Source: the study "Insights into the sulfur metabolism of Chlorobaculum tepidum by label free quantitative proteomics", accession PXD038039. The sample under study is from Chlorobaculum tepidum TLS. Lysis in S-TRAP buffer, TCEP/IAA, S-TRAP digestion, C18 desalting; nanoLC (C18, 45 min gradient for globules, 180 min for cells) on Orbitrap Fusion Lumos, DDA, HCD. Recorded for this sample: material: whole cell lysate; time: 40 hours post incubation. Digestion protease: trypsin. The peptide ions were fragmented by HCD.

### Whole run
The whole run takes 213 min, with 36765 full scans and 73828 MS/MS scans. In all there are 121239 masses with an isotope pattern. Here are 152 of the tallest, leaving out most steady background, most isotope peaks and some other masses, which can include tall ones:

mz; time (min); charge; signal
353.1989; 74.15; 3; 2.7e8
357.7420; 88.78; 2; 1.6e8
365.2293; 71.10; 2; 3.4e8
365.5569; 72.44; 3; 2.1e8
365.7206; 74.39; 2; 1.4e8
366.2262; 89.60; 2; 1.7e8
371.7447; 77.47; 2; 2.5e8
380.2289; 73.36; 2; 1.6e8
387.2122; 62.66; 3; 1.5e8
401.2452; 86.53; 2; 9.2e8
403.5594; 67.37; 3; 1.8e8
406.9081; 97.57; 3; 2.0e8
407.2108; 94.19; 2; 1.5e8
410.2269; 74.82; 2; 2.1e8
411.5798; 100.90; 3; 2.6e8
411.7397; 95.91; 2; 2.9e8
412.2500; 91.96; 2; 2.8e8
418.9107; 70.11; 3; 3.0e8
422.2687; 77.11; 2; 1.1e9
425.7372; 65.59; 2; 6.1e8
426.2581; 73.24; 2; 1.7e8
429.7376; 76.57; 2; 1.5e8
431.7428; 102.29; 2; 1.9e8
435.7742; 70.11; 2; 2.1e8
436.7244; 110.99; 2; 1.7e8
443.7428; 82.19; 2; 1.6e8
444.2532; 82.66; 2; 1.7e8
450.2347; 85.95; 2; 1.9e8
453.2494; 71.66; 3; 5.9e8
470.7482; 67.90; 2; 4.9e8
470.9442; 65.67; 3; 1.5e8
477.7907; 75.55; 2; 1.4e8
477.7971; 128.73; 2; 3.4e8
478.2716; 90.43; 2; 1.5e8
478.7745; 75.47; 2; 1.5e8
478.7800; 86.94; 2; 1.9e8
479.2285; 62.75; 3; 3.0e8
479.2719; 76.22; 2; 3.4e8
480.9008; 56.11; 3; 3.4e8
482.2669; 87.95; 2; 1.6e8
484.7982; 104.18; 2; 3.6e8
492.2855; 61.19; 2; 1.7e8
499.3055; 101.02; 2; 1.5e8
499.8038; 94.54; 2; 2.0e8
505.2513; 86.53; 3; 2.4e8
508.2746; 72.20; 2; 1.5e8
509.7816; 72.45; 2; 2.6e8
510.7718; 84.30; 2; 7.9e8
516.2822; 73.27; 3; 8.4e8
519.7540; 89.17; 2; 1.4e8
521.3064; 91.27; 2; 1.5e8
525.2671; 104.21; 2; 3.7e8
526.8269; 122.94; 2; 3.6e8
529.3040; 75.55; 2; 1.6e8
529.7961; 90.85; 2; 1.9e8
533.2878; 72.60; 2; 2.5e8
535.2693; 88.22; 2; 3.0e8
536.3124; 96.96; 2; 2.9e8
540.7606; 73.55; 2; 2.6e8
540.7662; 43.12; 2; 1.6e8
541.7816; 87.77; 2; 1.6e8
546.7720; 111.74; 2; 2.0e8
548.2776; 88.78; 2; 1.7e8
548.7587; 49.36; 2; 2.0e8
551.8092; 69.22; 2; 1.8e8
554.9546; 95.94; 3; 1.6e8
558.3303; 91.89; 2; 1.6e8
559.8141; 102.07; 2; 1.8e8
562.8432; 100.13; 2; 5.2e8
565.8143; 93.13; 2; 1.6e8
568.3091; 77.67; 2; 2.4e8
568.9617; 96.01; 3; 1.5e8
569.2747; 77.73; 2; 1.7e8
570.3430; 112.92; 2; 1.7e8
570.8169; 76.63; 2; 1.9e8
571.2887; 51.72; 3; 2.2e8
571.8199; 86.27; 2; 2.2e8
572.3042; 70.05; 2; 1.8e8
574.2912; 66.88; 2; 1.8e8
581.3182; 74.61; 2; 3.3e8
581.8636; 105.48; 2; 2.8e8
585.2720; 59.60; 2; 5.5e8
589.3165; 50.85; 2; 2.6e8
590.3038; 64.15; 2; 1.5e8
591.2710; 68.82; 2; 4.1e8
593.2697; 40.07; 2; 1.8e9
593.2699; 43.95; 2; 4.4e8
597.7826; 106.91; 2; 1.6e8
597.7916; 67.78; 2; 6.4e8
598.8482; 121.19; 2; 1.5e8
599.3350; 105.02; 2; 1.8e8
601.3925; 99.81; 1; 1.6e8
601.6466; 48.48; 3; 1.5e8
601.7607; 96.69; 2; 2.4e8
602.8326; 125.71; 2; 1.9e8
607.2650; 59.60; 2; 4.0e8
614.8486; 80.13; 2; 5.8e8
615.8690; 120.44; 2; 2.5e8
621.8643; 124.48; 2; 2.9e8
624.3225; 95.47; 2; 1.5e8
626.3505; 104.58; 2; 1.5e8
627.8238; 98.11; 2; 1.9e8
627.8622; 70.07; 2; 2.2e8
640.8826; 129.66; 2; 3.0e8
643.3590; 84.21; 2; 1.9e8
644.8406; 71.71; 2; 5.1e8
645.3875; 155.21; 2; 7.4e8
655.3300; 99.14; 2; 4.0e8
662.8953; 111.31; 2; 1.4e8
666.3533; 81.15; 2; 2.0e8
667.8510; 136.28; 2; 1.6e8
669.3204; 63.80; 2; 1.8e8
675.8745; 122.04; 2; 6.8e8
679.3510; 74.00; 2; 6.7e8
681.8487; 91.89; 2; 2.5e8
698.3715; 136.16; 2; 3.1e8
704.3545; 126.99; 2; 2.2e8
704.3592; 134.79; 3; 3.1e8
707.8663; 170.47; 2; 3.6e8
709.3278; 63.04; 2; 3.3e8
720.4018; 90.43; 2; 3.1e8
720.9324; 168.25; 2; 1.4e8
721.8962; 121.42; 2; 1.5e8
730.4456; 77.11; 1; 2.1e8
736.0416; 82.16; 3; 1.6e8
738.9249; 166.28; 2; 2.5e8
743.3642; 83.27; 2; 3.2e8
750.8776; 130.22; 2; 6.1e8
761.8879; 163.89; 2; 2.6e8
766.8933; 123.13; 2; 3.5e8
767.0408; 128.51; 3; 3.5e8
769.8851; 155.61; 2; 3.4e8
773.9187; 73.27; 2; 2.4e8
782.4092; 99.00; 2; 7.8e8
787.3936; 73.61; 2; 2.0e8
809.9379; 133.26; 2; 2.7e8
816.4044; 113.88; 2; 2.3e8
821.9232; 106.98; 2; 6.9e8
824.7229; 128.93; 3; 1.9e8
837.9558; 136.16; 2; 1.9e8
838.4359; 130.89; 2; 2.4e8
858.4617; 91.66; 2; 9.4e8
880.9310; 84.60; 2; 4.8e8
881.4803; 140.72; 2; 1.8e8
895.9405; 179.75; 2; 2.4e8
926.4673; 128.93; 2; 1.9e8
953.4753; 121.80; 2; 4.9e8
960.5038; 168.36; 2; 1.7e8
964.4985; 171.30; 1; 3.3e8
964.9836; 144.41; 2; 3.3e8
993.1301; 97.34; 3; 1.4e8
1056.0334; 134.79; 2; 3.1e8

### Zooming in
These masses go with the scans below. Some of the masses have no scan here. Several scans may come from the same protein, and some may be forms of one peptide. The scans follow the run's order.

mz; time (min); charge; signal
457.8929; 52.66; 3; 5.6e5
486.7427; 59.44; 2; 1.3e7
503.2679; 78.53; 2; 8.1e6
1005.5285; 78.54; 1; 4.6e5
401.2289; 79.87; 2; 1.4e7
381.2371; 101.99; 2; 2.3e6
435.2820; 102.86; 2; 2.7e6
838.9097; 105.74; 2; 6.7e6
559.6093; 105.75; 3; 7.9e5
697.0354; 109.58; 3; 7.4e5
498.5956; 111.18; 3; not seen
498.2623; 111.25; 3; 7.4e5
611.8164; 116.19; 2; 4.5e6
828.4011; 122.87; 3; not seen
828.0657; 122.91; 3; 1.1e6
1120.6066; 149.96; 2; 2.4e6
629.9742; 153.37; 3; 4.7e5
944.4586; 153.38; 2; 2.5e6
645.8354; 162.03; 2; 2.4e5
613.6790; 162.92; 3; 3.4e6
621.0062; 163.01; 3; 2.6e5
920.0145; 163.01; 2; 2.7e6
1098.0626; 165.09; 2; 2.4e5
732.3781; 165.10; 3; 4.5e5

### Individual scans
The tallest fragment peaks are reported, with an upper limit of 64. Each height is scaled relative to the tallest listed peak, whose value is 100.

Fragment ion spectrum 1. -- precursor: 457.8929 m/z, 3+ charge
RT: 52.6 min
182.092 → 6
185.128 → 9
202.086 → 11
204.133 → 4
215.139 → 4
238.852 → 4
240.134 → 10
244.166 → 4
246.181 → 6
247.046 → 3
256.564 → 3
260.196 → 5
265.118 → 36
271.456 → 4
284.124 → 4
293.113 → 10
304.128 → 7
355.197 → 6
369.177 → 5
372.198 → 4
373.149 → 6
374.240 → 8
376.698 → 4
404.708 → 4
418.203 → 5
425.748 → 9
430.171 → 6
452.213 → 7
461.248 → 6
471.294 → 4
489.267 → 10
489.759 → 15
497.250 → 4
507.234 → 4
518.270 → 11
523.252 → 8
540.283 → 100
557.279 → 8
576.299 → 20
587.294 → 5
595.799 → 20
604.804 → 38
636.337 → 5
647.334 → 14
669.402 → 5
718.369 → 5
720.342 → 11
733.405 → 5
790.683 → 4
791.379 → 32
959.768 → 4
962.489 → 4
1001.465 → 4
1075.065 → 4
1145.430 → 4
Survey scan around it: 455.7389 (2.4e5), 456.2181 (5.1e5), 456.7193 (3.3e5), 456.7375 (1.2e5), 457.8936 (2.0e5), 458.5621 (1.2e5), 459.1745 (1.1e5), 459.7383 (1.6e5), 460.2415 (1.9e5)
Labelled peaks: y_3 +NER = 418.203, y_6²⁺ +AYR = 404.708, y_7²⁺ +I = 461.248, y_8²⁺ +G = 489.759, y_9²⁺ +T = 540.283, y_10²⁺ +E = 604.804, b_2 +YE = 293.113, y_4-NH3 = 557.279, y_5-NH3 = 720.342, y_6-NH3 = 791.379, y_10-H2O²⁺ = 595.799, a_2 = 265.118, precursor-NH3³⁺ = 452.213, internal IA = 185.128
ID: YETGIAYRNER, firm
From: DUF1015 domain-containing protein (CT0137, Q8KG31)

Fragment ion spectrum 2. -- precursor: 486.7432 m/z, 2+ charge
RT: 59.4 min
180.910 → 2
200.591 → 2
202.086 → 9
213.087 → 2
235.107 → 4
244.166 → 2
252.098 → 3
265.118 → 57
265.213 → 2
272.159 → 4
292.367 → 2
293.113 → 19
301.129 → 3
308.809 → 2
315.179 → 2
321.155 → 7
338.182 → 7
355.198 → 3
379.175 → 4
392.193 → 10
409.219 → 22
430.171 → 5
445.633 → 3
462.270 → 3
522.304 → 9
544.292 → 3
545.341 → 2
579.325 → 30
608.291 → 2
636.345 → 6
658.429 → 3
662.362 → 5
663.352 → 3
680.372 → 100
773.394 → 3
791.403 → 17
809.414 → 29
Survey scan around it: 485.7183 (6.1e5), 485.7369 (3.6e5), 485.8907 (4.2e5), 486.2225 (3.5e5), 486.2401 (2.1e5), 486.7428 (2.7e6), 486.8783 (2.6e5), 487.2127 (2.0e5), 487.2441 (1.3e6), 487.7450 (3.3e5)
Labelled peaks: y_2 +YR = 338.182, y_3 +A = 409.219, y_4 +I = 522.304, y_5 +G = 579.325, y_6 +T = 680.372, y_7 +E = 809.414, b_2 +YE = 293.113, y_2-NH3 = 321.155, y_3-NH3 = 392.193, y_6-H2O = 662.362, y_6-NH3 = 663.352, y_7-H2O = 791.403, a_2 = 265.118, internal AY = 235.107, internal TGI = 272.159
ID: YETGIAYR, firm
From: DUF1015 domain-containing protein (CT0137, Q8KG31)

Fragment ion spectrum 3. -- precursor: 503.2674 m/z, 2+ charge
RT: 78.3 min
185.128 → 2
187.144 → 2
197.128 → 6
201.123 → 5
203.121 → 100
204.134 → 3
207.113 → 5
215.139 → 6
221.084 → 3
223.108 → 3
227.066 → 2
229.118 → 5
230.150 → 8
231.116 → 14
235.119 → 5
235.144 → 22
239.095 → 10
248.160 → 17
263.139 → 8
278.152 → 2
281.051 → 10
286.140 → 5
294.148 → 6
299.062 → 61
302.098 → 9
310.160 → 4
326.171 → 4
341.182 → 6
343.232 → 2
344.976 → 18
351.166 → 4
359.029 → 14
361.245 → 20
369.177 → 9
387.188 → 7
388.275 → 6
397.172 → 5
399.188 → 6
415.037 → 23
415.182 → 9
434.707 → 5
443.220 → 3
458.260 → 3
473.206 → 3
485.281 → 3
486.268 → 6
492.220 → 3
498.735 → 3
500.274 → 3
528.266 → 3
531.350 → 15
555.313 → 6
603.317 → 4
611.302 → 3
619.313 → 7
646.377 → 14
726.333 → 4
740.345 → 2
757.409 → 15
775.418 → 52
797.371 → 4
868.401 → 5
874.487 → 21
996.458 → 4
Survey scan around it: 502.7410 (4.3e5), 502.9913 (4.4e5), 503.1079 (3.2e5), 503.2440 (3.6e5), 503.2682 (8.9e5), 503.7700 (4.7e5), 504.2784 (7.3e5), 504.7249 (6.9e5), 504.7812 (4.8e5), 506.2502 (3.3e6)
Labelled peaks: y_2 +TK = 248.160, y_3 +L = 361.245, y_5 +GI = 531.350, y_6 +D = 646.377, y_7 +E = 775.418, y_8 +V = 874.487, b_2 +MV = 231.116, y_2-H2O = 230.150, y_3-H2O = 343.232, y_7-H2O = 757.409, a_2 = 203.121, internal LT-CO = 187.144, internal LT-H2O = 197.128, internal VE-CO = 201.123, internal LT = 215.139, internal VE = 229.118, internal DGI = 286.140, internal EDG = 302.098, internal EDGI = 415.182
ID: MVEDGILTK, firm
From: DUF3467 domain-containing protein (CT0924, Q8KDX0)

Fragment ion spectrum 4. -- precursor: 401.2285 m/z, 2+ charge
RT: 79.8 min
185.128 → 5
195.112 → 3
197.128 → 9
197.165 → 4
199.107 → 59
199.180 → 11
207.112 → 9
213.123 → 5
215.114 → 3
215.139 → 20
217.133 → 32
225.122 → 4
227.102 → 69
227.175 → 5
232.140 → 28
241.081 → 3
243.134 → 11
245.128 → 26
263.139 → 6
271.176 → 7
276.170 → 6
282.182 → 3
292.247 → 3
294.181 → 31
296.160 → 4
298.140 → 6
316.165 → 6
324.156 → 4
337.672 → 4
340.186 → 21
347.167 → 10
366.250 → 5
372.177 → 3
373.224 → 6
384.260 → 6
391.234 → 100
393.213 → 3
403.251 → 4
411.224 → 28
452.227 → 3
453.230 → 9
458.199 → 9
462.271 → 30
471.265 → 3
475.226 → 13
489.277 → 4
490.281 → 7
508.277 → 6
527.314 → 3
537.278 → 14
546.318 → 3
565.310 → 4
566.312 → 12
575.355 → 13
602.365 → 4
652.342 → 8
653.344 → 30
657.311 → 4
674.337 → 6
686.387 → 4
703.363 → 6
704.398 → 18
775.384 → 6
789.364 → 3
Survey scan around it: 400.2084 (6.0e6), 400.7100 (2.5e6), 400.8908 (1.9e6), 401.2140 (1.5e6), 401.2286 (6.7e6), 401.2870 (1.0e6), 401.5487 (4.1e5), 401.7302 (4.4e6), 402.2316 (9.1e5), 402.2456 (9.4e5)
Labelled peaks: y_2 +FK = 294.181, y_3 +P = 391.234, y_4 +A = 462.271, y_5 +I = 575.355, y_6 +E = 704.398, b_2 +PE = 227.102, b_3 +I = 340.186, b_4 +A = 411.224, b_5 +P = 508.277, y_2-H2O = 276.170, y_3-H2O = 373.224, y_6-H2O = 686.387, b_4-H2O = 393.213, a_2 = 199.107, internal IA = 185.128, internal EI-CO = 215.139, internal PF-CO = 217.133, internal EI-H2O = 225.122, internal EI = 243.134, internal PF = 245.128, internal IAP = 282.182, internal APF = 316.165
ID: PEIAPFK, firm
From: DUF1015 domain-containing protein (CT0137, Q8KG31)

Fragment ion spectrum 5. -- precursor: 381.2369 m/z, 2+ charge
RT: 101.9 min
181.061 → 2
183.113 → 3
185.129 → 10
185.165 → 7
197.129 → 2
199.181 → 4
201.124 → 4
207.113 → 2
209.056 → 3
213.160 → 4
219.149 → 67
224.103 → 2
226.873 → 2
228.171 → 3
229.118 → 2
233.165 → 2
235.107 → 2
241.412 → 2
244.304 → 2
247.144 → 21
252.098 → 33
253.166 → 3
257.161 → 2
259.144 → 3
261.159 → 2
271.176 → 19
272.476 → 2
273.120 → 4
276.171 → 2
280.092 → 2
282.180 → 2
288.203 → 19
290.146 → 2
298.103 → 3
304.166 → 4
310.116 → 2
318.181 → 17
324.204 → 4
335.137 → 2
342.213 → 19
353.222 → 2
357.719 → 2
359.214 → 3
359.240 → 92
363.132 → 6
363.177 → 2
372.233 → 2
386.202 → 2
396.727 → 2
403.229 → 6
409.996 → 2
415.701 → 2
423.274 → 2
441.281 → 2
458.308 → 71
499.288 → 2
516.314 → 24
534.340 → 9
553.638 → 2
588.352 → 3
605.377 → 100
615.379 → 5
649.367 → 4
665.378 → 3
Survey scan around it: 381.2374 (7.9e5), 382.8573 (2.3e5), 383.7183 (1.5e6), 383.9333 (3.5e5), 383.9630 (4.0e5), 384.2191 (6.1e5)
Labelled peaks: y_2 +LR = 288.203, y_3 +A = 359.240, y_4 +V = 458.308, y_5 +F = 605.377, b_3 +GVF = 304.166, b_4 +V = 403.229, y_2-NH3 = 271.176, y_3-NH3 = 342.213, y_4-NH3 = 441.281, y_5-NH3 = 588.352, a_3 = 276.171, precursor-H2O²⁺ = 372.233, internal AL = 185.129, internal VF-CO = 219.149, internal VF = 247.144, internal FVA = 318.181
ID: GVFVALR, firm
From: DUF1015 domain-containing protein (CT0137, Q8KG31)

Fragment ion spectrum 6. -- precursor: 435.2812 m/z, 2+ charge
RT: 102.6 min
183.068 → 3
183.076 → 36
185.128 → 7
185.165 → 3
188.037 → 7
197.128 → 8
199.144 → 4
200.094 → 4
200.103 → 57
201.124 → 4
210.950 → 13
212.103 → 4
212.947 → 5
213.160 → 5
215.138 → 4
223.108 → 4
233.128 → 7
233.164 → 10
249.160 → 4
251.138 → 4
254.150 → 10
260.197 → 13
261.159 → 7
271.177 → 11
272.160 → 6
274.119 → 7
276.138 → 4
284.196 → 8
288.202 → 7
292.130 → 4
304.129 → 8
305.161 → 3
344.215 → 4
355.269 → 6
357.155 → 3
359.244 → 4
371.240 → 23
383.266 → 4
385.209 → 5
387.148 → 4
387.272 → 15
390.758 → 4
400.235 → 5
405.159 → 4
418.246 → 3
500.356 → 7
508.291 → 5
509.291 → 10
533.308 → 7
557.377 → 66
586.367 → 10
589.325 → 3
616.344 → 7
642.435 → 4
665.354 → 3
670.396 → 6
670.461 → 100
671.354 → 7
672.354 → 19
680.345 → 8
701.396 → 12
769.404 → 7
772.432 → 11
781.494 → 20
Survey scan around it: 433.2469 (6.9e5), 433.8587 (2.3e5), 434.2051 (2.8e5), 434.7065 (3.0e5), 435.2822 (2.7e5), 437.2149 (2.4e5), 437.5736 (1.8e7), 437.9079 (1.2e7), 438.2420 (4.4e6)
Labelled peaks: y_2 +LR = 288.202, y_3 +V = 387.272, y_4 +I = 500.356, y_5 +G = 557.377, y_6 +L = 670.461, b_2 +AQ = 200.103, y_2-NH3 = 271.177, y_7-NH3 = 781.494, b_2-NH3 = 183.076, internal IV-CO = 185.165, internal IV = 213.160, internal LGI = 284.196, internal LGIV = 383.266
ID: AQLGIVLR, firm
From: DUF1015 domain-containing protein (CT0137, Q8KG31)

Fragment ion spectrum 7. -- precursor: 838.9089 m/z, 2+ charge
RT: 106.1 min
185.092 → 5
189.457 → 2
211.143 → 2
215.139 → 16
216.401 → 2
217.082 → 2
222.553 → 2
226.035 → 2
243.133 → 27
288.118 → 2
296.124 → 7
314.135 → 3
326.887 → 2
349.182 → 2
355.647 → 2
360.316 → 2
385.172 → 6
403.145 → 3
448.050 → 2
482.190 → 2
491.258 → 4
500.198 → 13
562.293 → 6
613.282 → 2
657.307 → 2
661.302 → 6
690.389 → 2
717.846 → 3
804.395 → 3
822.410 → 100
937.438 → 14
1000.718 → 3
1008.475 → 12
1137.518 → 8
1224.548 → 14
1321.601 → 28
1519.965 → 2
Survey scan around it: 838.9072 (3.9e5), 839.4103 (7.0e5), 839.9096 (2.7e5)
Labelled peaks: y_3 +SSR = 349.182, y_5 +AA = 491.258, y_6 +A = 562.293, y_8 +PY = 822.410, y_9 +D = 937.438, y_10 +A = 1008.475, y_11 +E = 1137.518, y_12 +S = 1224.548, y_13 +P = 1321.601, y_13²⁺ = 661.302, y_14²⁺ +L = 717.846, b_2 +LE = 243.133, y_8-H2O = 804.395, a_2 = 215.139, internal PS = 185.092, internal LP = 211.143, internal SE = 217.082, internal SEA = 288.118, internal PSE-H2O = 296.124, internal PSE = 314.135, internal PSEA = 385.172, internal SEAD = 403.145, internal PSEAD = 500.198
ID: LELPSEADPYAAASSR, firm
From: DUF1015 domain-containing protein (CT0137, Q8KG31)

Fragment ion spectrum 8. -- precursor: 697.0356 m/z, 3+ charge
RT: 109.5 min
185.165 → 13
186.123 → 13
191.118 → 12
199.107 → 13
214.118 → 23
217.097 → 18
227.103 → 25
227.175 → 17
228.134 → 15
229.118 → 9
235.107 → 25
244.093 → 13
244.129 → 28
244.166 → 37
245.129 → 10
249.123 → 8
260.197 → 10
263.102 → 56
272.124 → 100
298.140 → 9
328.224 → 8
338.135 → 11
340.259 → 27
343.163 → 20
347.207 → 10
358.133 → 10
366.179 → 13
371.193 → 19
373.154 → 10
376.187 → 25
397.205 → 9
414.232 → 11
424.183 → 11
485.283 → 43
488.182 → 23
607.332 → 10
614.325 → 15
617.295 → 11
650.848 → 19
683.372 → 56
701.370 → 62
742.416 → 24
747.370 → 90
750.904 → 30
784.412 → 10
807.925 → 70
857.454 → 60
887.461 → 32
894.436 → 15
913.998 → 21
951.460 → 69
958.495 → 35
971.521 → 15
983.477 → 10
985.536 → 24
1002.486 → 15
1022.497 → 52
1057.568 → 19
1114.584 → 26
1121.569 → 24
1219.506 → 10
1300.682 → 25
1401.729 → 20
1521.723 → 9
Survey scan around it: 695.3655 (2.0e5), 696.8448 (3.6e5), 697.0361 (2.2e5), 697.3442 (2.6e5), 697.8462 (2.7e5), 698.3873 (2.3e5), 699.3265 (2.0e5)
Labelled peaks: y_4 = 485.283, y_5 +E = 614.325, y_6 +K = 742.416, y_7 +D = 857.454, y_8 +K = 985.536, y_9 +E = 1114.584, y_10²⁺ +V = 607.332, y_11 +S = 1300.682, y_11²⁺ = 650.848, y_12 +T = 1401.729, y_12²⁺ = 701.370, y_13²⁺ +V = 750.904, y_14²⁺ +N = 807.925, y_16²⁺ +LV = 913.998, y_17²⁺ +D = 971.521, b_2 +FD = 263.102, b_3 +L = 376.187, b_9-NH3 = 958.495, a_2 = 235.107, internal VNVT = 414.232
ID: FDLVNVTSVEKDKEPNVR, firm
From: DUF3467 domain-containing protein (CT0924, Q8KDX0)
Apparently also in the isolation window: DGVVAGFPM[+15.9949]QDIK, charge 2, m/z 696.85; its peaks: y_2 = 260.197, b_3 = 272.124, b_4 = 371.193, y_6 = 747.370, y_7 = 894.436, y_8 = 951.460, y_9 = 1022.497, y_10 = 1121.569

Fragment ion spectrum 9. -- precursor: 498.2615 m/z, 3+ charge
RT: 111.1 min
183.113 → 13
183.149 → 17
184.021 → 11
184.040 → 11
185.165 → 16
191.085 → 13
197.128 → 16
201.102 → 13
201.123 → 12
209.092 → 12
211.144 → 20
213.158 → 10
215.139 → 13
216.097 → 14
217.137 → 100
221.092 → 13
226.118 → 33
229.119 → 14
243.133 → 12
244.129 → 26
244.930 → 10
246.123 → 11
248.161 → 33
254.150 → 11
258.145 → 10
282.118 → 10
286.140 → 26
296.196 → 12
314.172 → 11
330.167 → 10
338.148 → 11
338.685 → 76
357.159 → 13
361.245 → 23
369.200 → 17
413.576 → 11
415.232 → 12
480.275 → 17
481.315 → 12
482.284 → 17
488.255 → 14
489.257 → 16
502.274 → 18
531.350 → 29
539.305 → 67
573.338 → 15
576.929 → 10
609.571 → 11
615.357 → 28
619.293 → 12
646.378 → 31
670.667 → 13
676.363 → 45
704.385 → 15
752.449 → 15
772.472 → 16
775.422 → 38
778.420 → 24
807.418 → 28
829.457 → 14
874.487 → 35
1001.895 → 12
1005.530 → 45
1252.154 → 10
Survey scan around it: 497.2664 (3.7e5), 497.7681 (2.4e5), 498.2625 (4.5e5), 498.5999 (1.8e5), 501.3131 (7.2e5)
Against scan 3, the neutral mass is about 487.24 Da heavier. Recurring here: that scan's y_2, y_3, y_5, y_6, y_7 and y_8.
Labelled peaks: y_2 +TK = 248.161, y_3 +L = 361.245, y_5 +GI = 531.350, y_6 +D = 646.378, y_7 +E = 775.422, y_8 +V = 874.487, y_9 +M = 1005.530, b_4 = 488.255, b_5 +M = 619.293, a_2 = 217.137, internal DGI = 286.140
ID: MIDKMVEDGILTK, firm
From: DUF3467 domain-containing protein (CT0924, Q8KDX0)

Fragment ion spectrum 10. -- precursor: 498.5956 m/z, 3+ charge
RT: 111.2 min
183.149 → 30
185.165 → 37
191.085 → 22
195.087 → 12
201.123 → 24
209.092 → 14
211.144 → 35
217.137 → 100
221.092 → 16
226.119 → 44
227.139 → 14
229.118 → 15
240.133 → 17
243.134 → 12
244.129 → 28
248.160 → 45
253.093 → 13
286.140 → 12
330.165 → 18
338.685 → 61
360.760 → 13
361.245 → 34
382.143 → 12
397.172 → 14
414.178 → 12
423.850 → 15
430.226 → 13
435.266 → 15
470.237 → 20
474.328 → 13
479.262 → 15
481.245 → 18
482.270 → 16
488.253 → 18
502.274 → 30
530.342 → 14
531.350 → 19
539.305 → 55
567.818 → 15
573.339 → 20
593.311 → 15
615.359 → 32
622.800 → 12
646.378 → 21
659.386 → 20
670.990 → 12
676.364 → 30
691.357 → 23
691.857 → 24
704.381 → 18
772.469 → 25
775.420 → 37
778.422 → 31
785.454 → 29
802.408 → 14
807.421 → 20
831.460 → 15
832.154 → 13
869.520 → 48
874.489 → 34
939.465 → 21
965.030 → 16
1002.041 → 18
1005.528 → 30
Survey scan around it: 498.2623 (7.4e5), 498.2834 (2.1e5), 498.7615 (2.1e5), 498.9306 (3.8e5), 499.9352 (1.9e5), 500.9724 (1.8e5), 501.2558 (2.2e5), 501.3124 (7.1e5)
Labelled peaks: y_2 +TK = 248.160, y_3 +L = 361.245, y_4 +I = 474.328, y_5 +G = 531.350, y_6 +D = 646.378, y_7 +E = 775.420, y_8 +V = 874.489, y_9 +M = 1005.528, b_4 = 488.253, a_2 = 217.137, internal DGI = 286.140
ID: MIDKMVEDGILTK as its M+1 isotope, firm
From: DUF3467 domain-containing protein (CT0924, Q8KDX0)

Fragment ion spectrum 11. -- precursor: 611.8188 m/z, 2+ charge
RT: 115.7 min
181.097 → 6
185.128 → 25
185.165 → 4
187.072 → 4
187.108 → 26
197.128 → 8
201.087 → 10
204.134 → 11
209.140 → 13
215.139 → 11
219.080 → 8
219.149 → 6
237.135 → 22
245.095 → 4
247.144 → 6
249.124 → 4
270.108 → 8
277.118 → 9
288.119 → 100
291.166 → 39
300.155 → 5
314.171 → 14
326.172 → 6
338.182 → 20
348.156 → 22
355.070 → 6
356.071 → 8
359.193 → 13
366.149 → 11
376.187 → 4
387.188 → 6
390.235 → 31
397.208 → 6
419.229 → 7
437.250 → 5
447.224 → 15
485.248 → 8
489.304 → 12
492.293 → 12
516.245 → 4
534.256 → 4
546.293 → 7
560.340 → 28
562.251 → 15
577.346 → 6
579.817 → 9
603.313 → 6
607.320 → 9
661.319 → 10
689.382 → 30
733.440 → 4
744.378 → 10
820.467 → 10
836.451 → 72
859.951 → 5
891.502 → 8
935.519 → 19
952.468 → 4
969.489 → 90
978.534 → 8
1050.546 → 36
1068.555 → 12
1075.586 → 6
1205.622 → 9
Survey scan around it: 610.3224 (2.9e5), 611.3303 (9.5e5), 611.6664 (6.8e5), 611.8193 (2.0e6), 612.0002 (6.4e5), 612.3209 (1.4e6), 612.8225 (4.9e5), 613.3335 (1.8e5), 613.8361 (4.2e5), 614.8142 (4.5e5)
Labelled peaks: y_2 +GK = 204.134, y_3 +S = 291.166, y_4 +V = 390.235, y_5 +V = 489.304, y_6 +A = 560.340, y_7 +E = 689.382, y_8 +F = 836.451, y_9 +V = 935.519, y_10 +D = 1050.546, b_3 +TAD = 288.119, b_4 +V = 387.188, b_5 +F = 534.256, y_2-NH3 = 187.108, b_3-H2O = 270.108, b_5-H2O = 516.245, a_4 = 359.193, internal AD = 187.072, internal EA = 201.087, internal VF-CO = 219.149, internal VF = 247.144, internal FE-CO = 249.124, internal FE = 277.118, internal EAV = 300.155, internal FEA = 348.156, internal VFE = 376.187, internal VFEA = 447.224
ID: TADVFEAVVSGK, firm
From: DUF1015 domain-containing protein (CT0137, Q8KG31)
Apparently also in the isolation window: M[+15.9949]PSASGVAAIFR, charge 2, m/z 611.82; its peaks: b_2 = 245.095, y_5 = 577.346, y_7 = 733.440, y_8 = 820.467, y_9 = 891.502, y_10 = 978.534, y_11 = 1075.586

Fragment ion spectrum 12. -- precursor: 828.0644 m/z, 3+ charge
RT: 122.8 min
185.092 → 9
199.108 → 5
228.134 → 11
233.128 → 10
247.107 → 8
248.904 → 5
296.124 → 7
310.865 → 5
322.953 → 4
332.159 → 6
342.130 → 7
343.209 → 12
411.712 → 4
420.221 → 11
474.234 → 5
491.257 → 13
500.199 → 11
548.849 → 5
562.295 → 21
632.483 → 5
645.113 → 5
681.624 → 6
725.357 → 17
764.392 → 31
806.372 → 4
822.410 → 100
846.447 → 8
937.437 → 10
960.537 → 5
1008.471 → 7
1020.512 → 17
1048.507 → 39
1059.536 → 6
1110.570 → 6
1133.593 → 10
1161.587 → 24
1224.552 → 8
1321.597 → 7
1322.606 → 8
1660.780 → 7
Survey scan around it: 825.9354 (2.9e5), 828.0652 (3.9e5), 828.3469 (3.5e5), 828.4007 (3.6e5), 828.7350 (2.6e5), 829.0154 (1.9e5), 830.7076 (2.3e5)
Relative to scan 7, the neutral mass is about 805.37 Da heavier. Shared peaks include scan 7's y_5, y_6, y_8, y_9, y_10, y_12 and y_13. Shifted by that mass: scan 7's b_2 to 1048.507 (b_9 here).
Labelled peaks: y_4 = 420.221, y_5 +A = 491.257, y_6 +A = 562.295, y_7 +Y = 725.357, y_8 +P = 822.410, y_8²⁺ = 411.712, y_9 +D = 937.437, y_10 +A = 1008.471, y_12 +SE = 1224.552, y_13 +P = 1321.597, b_7 = 806.372, b_9 +LE = 1048.507, b_10 +L = 1161.587, b_15 = 1660.780, y_3-NH3 = 332.159, y_5-NH3 = 474.234, a_9 = 1020.512, a_10 = 1133.593, internal PS = 185.092, internal PSEAD = 500.199, y_13 13C = 1322.606
ID: SDYNAVRLELPSEADPYAAASSR, firm
From: DUF1015 domain-containing protein (CT0137, Q8KG31)

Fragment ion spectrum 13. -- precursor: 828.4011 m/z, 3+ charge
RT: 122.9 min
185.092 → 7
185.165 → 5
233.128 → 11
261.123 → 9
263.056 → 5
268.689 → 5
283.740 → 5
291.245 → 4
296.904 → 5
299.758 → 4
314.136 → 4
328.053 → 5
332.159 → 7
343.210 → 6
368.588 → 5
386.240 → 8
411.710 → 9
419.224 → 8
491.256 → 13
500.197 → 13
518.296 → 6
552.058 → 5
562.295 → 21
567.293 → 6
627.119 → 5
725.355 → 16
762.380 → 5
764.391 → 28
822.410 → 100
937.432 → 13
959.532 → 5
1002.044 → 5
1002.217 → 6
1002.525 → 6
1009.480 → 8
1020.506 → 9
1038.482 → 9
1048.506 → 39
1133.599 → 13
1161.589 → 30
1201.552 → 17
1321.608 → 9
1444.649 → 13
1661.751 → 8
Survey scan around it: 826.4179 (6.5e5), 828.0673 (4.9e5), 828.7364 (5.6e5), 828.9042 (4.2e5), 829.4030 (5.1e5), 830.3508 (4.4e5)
Labelled peaks: y_5 = 491.256, y_6 +A = 562.295, y_7 +Y = 725.355, y_8 +P = 822.410, y_8²⁺ = 411.710, y_9 +D = 937.432, y_13 = 1321.608, b_9 = 1048.506, b_10 +L = 1161.589, y_3-NH3 = 332.159, a_9 = 1020.506, a_10 = 1133.599, internal PS = 185.092, internal PY-CO = 233.128, internal PY = 261.123, internal PSE = 314.136, internal PSEAD = 500.197
ID: SDYNAVRLELPSEADPYAAASSR as its M+1 isotope, good
From: DUF1015 domain-containing protein (CT0137, Q8KG31)

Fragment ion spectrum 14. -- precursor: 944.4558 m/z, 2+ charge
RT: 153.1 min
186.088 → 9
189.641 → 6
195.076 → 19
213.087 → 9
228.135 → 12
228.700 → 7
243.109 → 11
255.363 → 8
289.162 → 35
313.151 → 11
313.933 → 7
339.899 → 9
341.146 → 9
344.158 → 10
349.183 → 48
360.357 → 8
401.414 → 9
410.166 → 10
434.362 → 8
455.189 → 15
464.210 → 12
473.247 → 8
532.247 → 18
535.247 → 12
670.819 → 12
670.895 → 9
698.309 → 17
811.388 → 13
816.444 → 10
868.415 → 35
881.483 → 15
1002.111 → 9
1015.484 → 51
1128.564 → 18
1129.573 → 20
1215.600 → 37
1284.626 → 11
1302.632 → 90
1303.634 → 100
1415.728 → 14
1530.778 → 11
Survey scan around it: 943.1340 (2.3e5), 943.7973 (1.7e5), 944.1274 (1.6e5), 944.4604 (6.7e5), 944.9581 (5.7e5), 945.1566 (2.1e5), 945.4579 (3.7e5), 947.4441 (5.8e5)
Labelled peaks: y_3 +SSR = 349.183, y_4 +D = 464.210, y_5 +A = 535.247, y_6 +Y = 698.309, y_7 +L = 811.388, y_8 +G = 868.415, y_9 +F = 1015.484, y_10 +I = 1128.564, y_11 +S = 1215.600, y_12 +S = 1302.632, y_13 +I = 1415.728, y_12-H2O = 1284.626, b_2-H2O = 213.087, b_4-H2O = 341.146, b_5-H2O = 455.189, internal AN = 186.088, internal NI = 228.135, internal GAN = 243.109, internal TGAN = 344.158, y_10 13C = 1129.573, y_12 13C = 1303.634
ID: ETGANISSIFGLYADSSR, firm
From: DUF1015 domain-containing protein (CT0137, Q8KG31)

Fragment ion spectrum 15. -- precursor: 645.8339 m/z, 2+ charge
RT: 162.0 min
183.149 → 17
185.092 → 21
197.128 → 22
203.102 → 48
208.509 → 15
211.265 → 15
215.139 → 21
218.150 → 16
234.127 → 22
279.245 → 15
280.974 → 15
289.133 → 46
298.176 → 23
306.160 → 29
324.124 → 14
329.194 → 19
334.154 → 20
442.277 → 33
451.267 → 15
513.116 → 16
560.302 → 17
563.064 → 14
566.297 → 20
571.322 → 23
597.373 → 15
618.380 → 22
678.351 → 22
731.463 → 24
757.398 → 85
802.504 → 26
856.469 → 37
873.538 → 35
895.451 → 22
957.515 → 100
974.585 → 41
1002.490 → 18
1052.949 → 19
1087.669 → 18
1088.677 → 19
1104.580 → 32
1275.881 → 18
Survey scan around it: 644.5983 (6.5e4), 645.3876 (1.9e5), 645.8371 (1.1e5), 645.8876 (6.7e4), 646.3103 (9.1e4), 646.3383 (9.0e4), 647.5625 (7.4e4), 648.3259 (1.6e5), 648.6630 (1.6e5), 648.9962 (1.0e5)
Labelled peaks: y_3 +PGR = 329.194, y_4 +L = 442.277, y_5 +E = 571.322, y_6 +W = 757.398, y_7 +V = 856.469, y_8 +T = 957.515, y_9 +F = 1104.580, b_2 +WF = 334.154, a_2 = 306.160
ID: WFTVWELPGR, firm
From: DUF1015 domain-containing protein (CT0137, Q8KG31)
Apparently also in the isolation window: TTLTAAITSVLAK, charge 2, m/z 645.39; its peaks: b_2 = 203.102, y_2 = 218.150, y_6 = 618.380, y_7 = 731.463, y_8 = 802.504, y_9 = 873.538, y_10 = 974.585, y_11 = 1087.669

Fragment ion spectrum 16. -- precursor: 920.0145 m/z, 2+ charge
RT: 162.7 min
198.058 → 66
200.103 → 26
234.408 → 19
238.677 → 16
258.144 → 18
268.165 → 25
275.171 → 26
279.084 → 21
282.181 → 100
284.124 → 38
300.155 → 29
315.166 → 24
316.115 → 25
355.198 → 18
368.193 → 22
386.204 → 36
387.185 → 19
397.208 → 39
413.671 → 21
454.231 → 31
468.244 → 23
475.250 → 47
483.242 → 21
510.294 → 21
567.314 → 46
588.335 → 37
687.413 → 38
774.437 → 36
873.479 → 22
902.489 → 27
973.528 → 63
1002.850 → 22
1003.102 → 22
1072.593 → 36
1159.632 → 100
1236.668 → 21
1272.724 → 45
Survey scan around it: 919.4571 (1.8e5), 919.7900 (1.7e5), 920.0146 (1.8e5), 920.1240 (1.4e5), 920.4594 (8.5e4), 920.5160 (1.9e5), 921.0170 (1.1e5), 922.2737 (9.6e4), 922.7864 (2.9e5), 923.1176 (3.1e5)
Labelled peaks: y_2 +QK = 275.171, y_4 +AE = 475.250, y_5 +L = 588.335, y_6 +V = 687.413, y_7 +S = 774.437, y_8 +Q = 902.489, y_9 +A = 973.528, y_10 +V = 1072.593, y_11 +S = 1159.632, y_12 +I = 1272.724, b_5 = 454.231, b_6 +L = 567.314, y_3-H2O = 386.204, y_3-NH3 = 387.185, a_3 = 258.144, internal AQ = 200.103, internal PAL = 282.181, internal ADP = 284.124, internal QSV = 315.166, internal DPAL = 397.208
ID: VADPALISVAQSVLAEQK, firm
From: DUF1015 domain-containing protein (CT0137, Q8KG31)

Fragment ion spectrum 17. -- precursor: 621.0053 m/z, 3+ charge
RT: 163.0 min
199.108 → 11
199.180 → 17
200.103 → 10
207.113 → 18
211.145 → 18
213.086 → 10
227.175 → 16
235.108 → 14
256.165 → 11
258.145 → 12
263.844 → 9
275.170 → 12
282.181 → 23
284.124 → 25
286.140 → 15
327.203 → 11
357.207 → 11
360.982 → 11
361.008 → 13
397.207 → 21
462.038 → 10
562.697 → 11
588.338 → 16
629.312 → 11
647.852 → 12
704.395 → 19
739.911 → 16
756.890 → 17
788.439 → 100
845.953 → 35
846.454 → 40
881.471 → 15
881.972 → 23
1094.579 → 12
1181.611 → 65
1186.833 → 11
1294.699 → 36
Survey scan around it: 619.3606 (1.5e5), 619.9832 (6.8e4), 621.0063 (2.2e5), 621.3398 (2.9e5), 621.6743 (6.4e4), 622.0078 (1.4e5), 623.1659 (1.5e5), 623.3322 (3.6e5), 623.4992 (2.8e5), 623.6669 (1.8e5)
Against scan 16, the neutral mass is about 21.98 Da heavier. Shared peaks include scan 16's y_2. Shifted by that mass: that scan's y_10 to 1094.579, y_11 to 1181.611, y_12 to 1294.699.
Labelled peaks: y_2 +QK = 275.170, y_10 = 1094.579, y_11 +S = 1181.611, y_12 +I = 1294.699, y_12²⁺ = 647.852, y_13²⁺ +L = 704.395, y_14²⁺ +A = 739.911, y_15²⁺ +P = 788.439, y_16²⁺ +D = 845.953, y_17²⁺ +A = 881.471, b_3 +VAD = 286.140, a_3 = 258.145, internal LI-CO = 199.180, internal AQ = 200.103, internal DP = 213.086, internal LI = 227.175, internal PAL = 282.181, internal ADP = 284.124, internal DPAL = 397.207, y_16²⁺ 13C = 846.454, y_17²⁺ 13C = 881.972
ID: VADPALISVAQSVLAEQK with a sodium ion in place of a proton (+21.982 Da); the site is not settled, good
From: DUF1015 domain-containing protein (CT0137, Q8KG31)

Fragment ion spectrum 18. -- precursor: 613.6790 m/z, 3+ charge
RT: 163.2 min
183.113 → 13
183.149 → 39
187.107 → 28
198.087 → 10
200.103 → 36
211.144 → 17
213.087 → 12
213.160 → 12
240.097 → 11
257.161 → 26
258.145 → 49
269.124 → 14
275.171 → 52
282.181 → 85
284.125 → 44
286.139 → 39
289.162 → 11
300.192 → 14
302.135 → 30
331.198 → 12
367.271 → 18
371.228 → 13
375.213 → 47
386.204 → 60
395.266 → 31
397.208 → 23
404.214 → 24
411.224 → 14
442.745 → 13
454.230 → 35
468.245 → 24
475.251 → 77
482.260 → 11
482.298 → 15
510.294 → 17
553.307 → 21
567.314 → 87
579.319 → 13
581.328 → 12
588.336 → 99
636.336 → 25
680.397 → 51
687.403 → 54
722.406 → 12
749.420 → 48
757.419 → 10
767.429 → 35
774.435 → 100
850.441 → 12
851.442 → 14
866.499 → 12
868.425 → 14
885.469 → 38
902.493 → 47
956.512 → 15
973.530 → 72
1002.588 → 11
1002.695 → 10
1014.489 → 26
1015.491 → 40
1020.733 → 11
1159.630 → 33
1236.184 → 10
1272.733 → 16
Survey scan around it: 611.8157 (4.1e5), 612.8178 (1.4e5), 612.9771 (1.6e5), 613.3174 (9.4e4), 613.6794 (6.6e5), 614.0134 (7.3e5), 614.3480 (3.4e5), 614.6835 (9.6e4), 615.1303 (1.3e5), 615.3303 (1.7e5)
Same neutral mass as scan 16, in a different charge state. Recurring here: that scan's y_2, y_4, y_5, y_6, y_7, y_8, y_9 and y_11.
Labelled peaks: y_2 +QK = 275.171, y_3 +E = 404.214, y_4 +A = 475.251, y_5 +L = 588.336, y_6 +V = 687.403, y_7 +S = 774.435, y_8 +Q = 902.493, y_9 +A = 973.530, y_11 +SV = 1159.630, b_3 +VAD = 286.139, b_5 +PA = 454.230, b_6 +L = 567.314, b_7 +I = 680.397, b_8 +S = 767.429, b_9 +V = 866.499, y_2-H2O = 257.161, y_3-H2O = 386.204, y_8-NH3 = 885.469, y_8-H2O²⁺ = 442.745, y_9-NH3 = 956.512, b_8-H2O = 749.420, a_3 = 258.145, internal SV = 187.107, internal AQ = 200.103, internal DP = 213.087, internal VL = 213.160, internal PAL = 282.181, internal ADP = 284.125, internal ISV = 300.192, internal ISVA = 371.228, internal PALI = 395.266, internal DPAL = 397.208, internal PALIS = 482.298
ID: VADPALISVAQSVLAEQK, firm
From: DUF1015 domain-containing protein (CT0137, Q8KG31)

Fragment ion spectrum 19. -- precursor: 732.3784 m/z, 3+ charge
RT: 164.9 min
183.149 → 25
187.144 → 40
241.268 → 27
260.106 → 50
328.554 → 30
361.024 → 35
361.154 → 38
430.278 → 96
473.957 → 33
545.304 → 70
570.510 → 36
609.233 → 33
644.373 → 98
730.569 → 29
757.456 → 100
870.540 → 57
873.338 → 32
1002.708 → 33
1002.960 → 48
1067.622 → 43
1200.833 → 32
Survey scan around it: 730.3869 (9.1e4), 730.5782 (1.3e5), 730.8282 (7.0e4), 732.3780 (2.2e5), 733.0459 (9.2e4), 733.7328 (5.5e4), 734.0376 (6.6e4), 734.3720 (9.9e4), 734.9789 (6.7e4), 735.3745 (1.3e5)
Labelled peaks: y_4 = 430.278, y_5 +D = 545.304, y_6 +V = 644.373, y_7 +L = 757.456, y_8 +L = 870.540, b_2 +MQ = 260.106, b_3 +T = 361.154, y_10-CH4SO = 1067.622
ID: MQTIYADGIANM[+15.9949]LLVDGVVR, good
From: DUF3467 domain-containing protein (CT0924, Q8KDX0)

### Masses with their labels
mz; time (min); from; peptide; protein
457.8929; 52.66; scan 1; YETGIAYRNER; DUF1015 domain-containing protein (Q8KG31)
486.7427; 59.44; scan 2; YETGIAYR; DUF1015 domain-containing protein (Q8KG31)
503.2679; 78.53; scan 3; MVEDGILTK; DUF3467 domain-containing protein (Q8KDX0)
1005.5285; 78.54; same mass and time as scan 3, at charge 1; MVEDGILTK; DUF3467 domain-containing protein (Q8KDX0)
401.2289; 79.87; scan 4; PEIAPFK; DUF1015 domain-containing protein (Q8KG31)
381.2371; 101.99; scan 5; GVFVALR; DUF1015 domain-containing protein (Q8KG31)
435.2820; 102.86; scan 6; AQLGIVLR; DUF1015 domain-containing protein (Q8KG31)
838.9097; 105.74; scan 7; LELPSEADPYAAASSR; DUF1015 domain-containing protein (Q8KG31)
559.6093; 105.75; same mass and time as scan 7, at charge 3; LELPSEADPYAAASSR; DUF1015 domain-containing protein (Q8KG31)
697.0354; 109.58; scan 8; FDLVNVTSVEKDKEPNVR; DUF3467 domain-containing protein (Q8KDX0)
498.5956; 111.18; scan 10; MIDKMVEDGILTK as its M+1 isotope; DUF3467 domain-containing protein (Q8KDX0)
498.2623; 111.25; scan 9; MIDKMVEDGILTK; DUF3467 domain-containing protein (Q8KDX0)
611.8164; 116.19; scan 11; TADVFEAVVSGK; DUF1015 domain-containing protein (Q8KG31)
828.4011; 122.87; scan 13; SDYNAVRLELPSEADPYAAASSR as its M+1 isotope; DUF1015 domain-containing protein (Q8KG31)
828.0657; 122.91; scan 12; SDYNAVRLELPSEADPYAAASSR; DUF1015 domain-containing protein (Q8KG31)
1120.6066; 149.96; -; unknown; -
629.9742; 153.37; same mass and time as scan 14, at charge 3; ETGANISSIFGLYADSSR; DUF1015 domain-containing protein (Q8KG31)
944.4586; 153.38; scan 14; ETGANISSIFGLYADSSR; DUF1015 domain-containing protein (Q8KG31)
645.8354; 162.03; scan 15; WFTVWELPGR; DUF1015 domain-containing protein (Q8KG31)
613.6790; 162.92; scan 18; VADPALISVAQSVLAEQK; DUF1015 domain-containing protein (Q8KG31)
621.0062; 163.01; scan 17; VADPALISVAQSVLAEQK + a sodium ion in place of a proton (+21.982 Da) (site open); DUF1015 domain-containing protein (Q8KG31)
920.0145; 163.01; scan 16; VADPALISVAQSVLAEQK; DUF1015 domain-containing protein (Q8KG31)
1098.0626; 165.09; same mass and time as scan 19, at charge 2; MQTIYADGIANM[+15.9949]LLVDGVVR; DUF3467 domain-containing protein (Q8KDX0)
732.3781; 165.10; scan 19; MQTIYADGIANM[+15.9949]LLVDGVVR; DUF3467 domain-containing protein (Q8KDX0)

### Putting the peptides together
- Scans 1, 2, 4, 5, 6, 7, 11, 12, 13, 14, 15, 16, 17 and 18: 11 peptides of DUF1015 domain-containing protein (CT0137, Q8KG31). These scans cover residues 2-8, 43-65, 102-108, 137-154, 185-202, 212-222, 277-286 and 367-386 of its 427 residues.
- Scans 3, 8, 9, 10 and 19: 4 peptides of DUF3467 domain-containing protein (CT0924, Q8KDX0). These scans cover residues 17-54 and 76-88 of its 94 residues.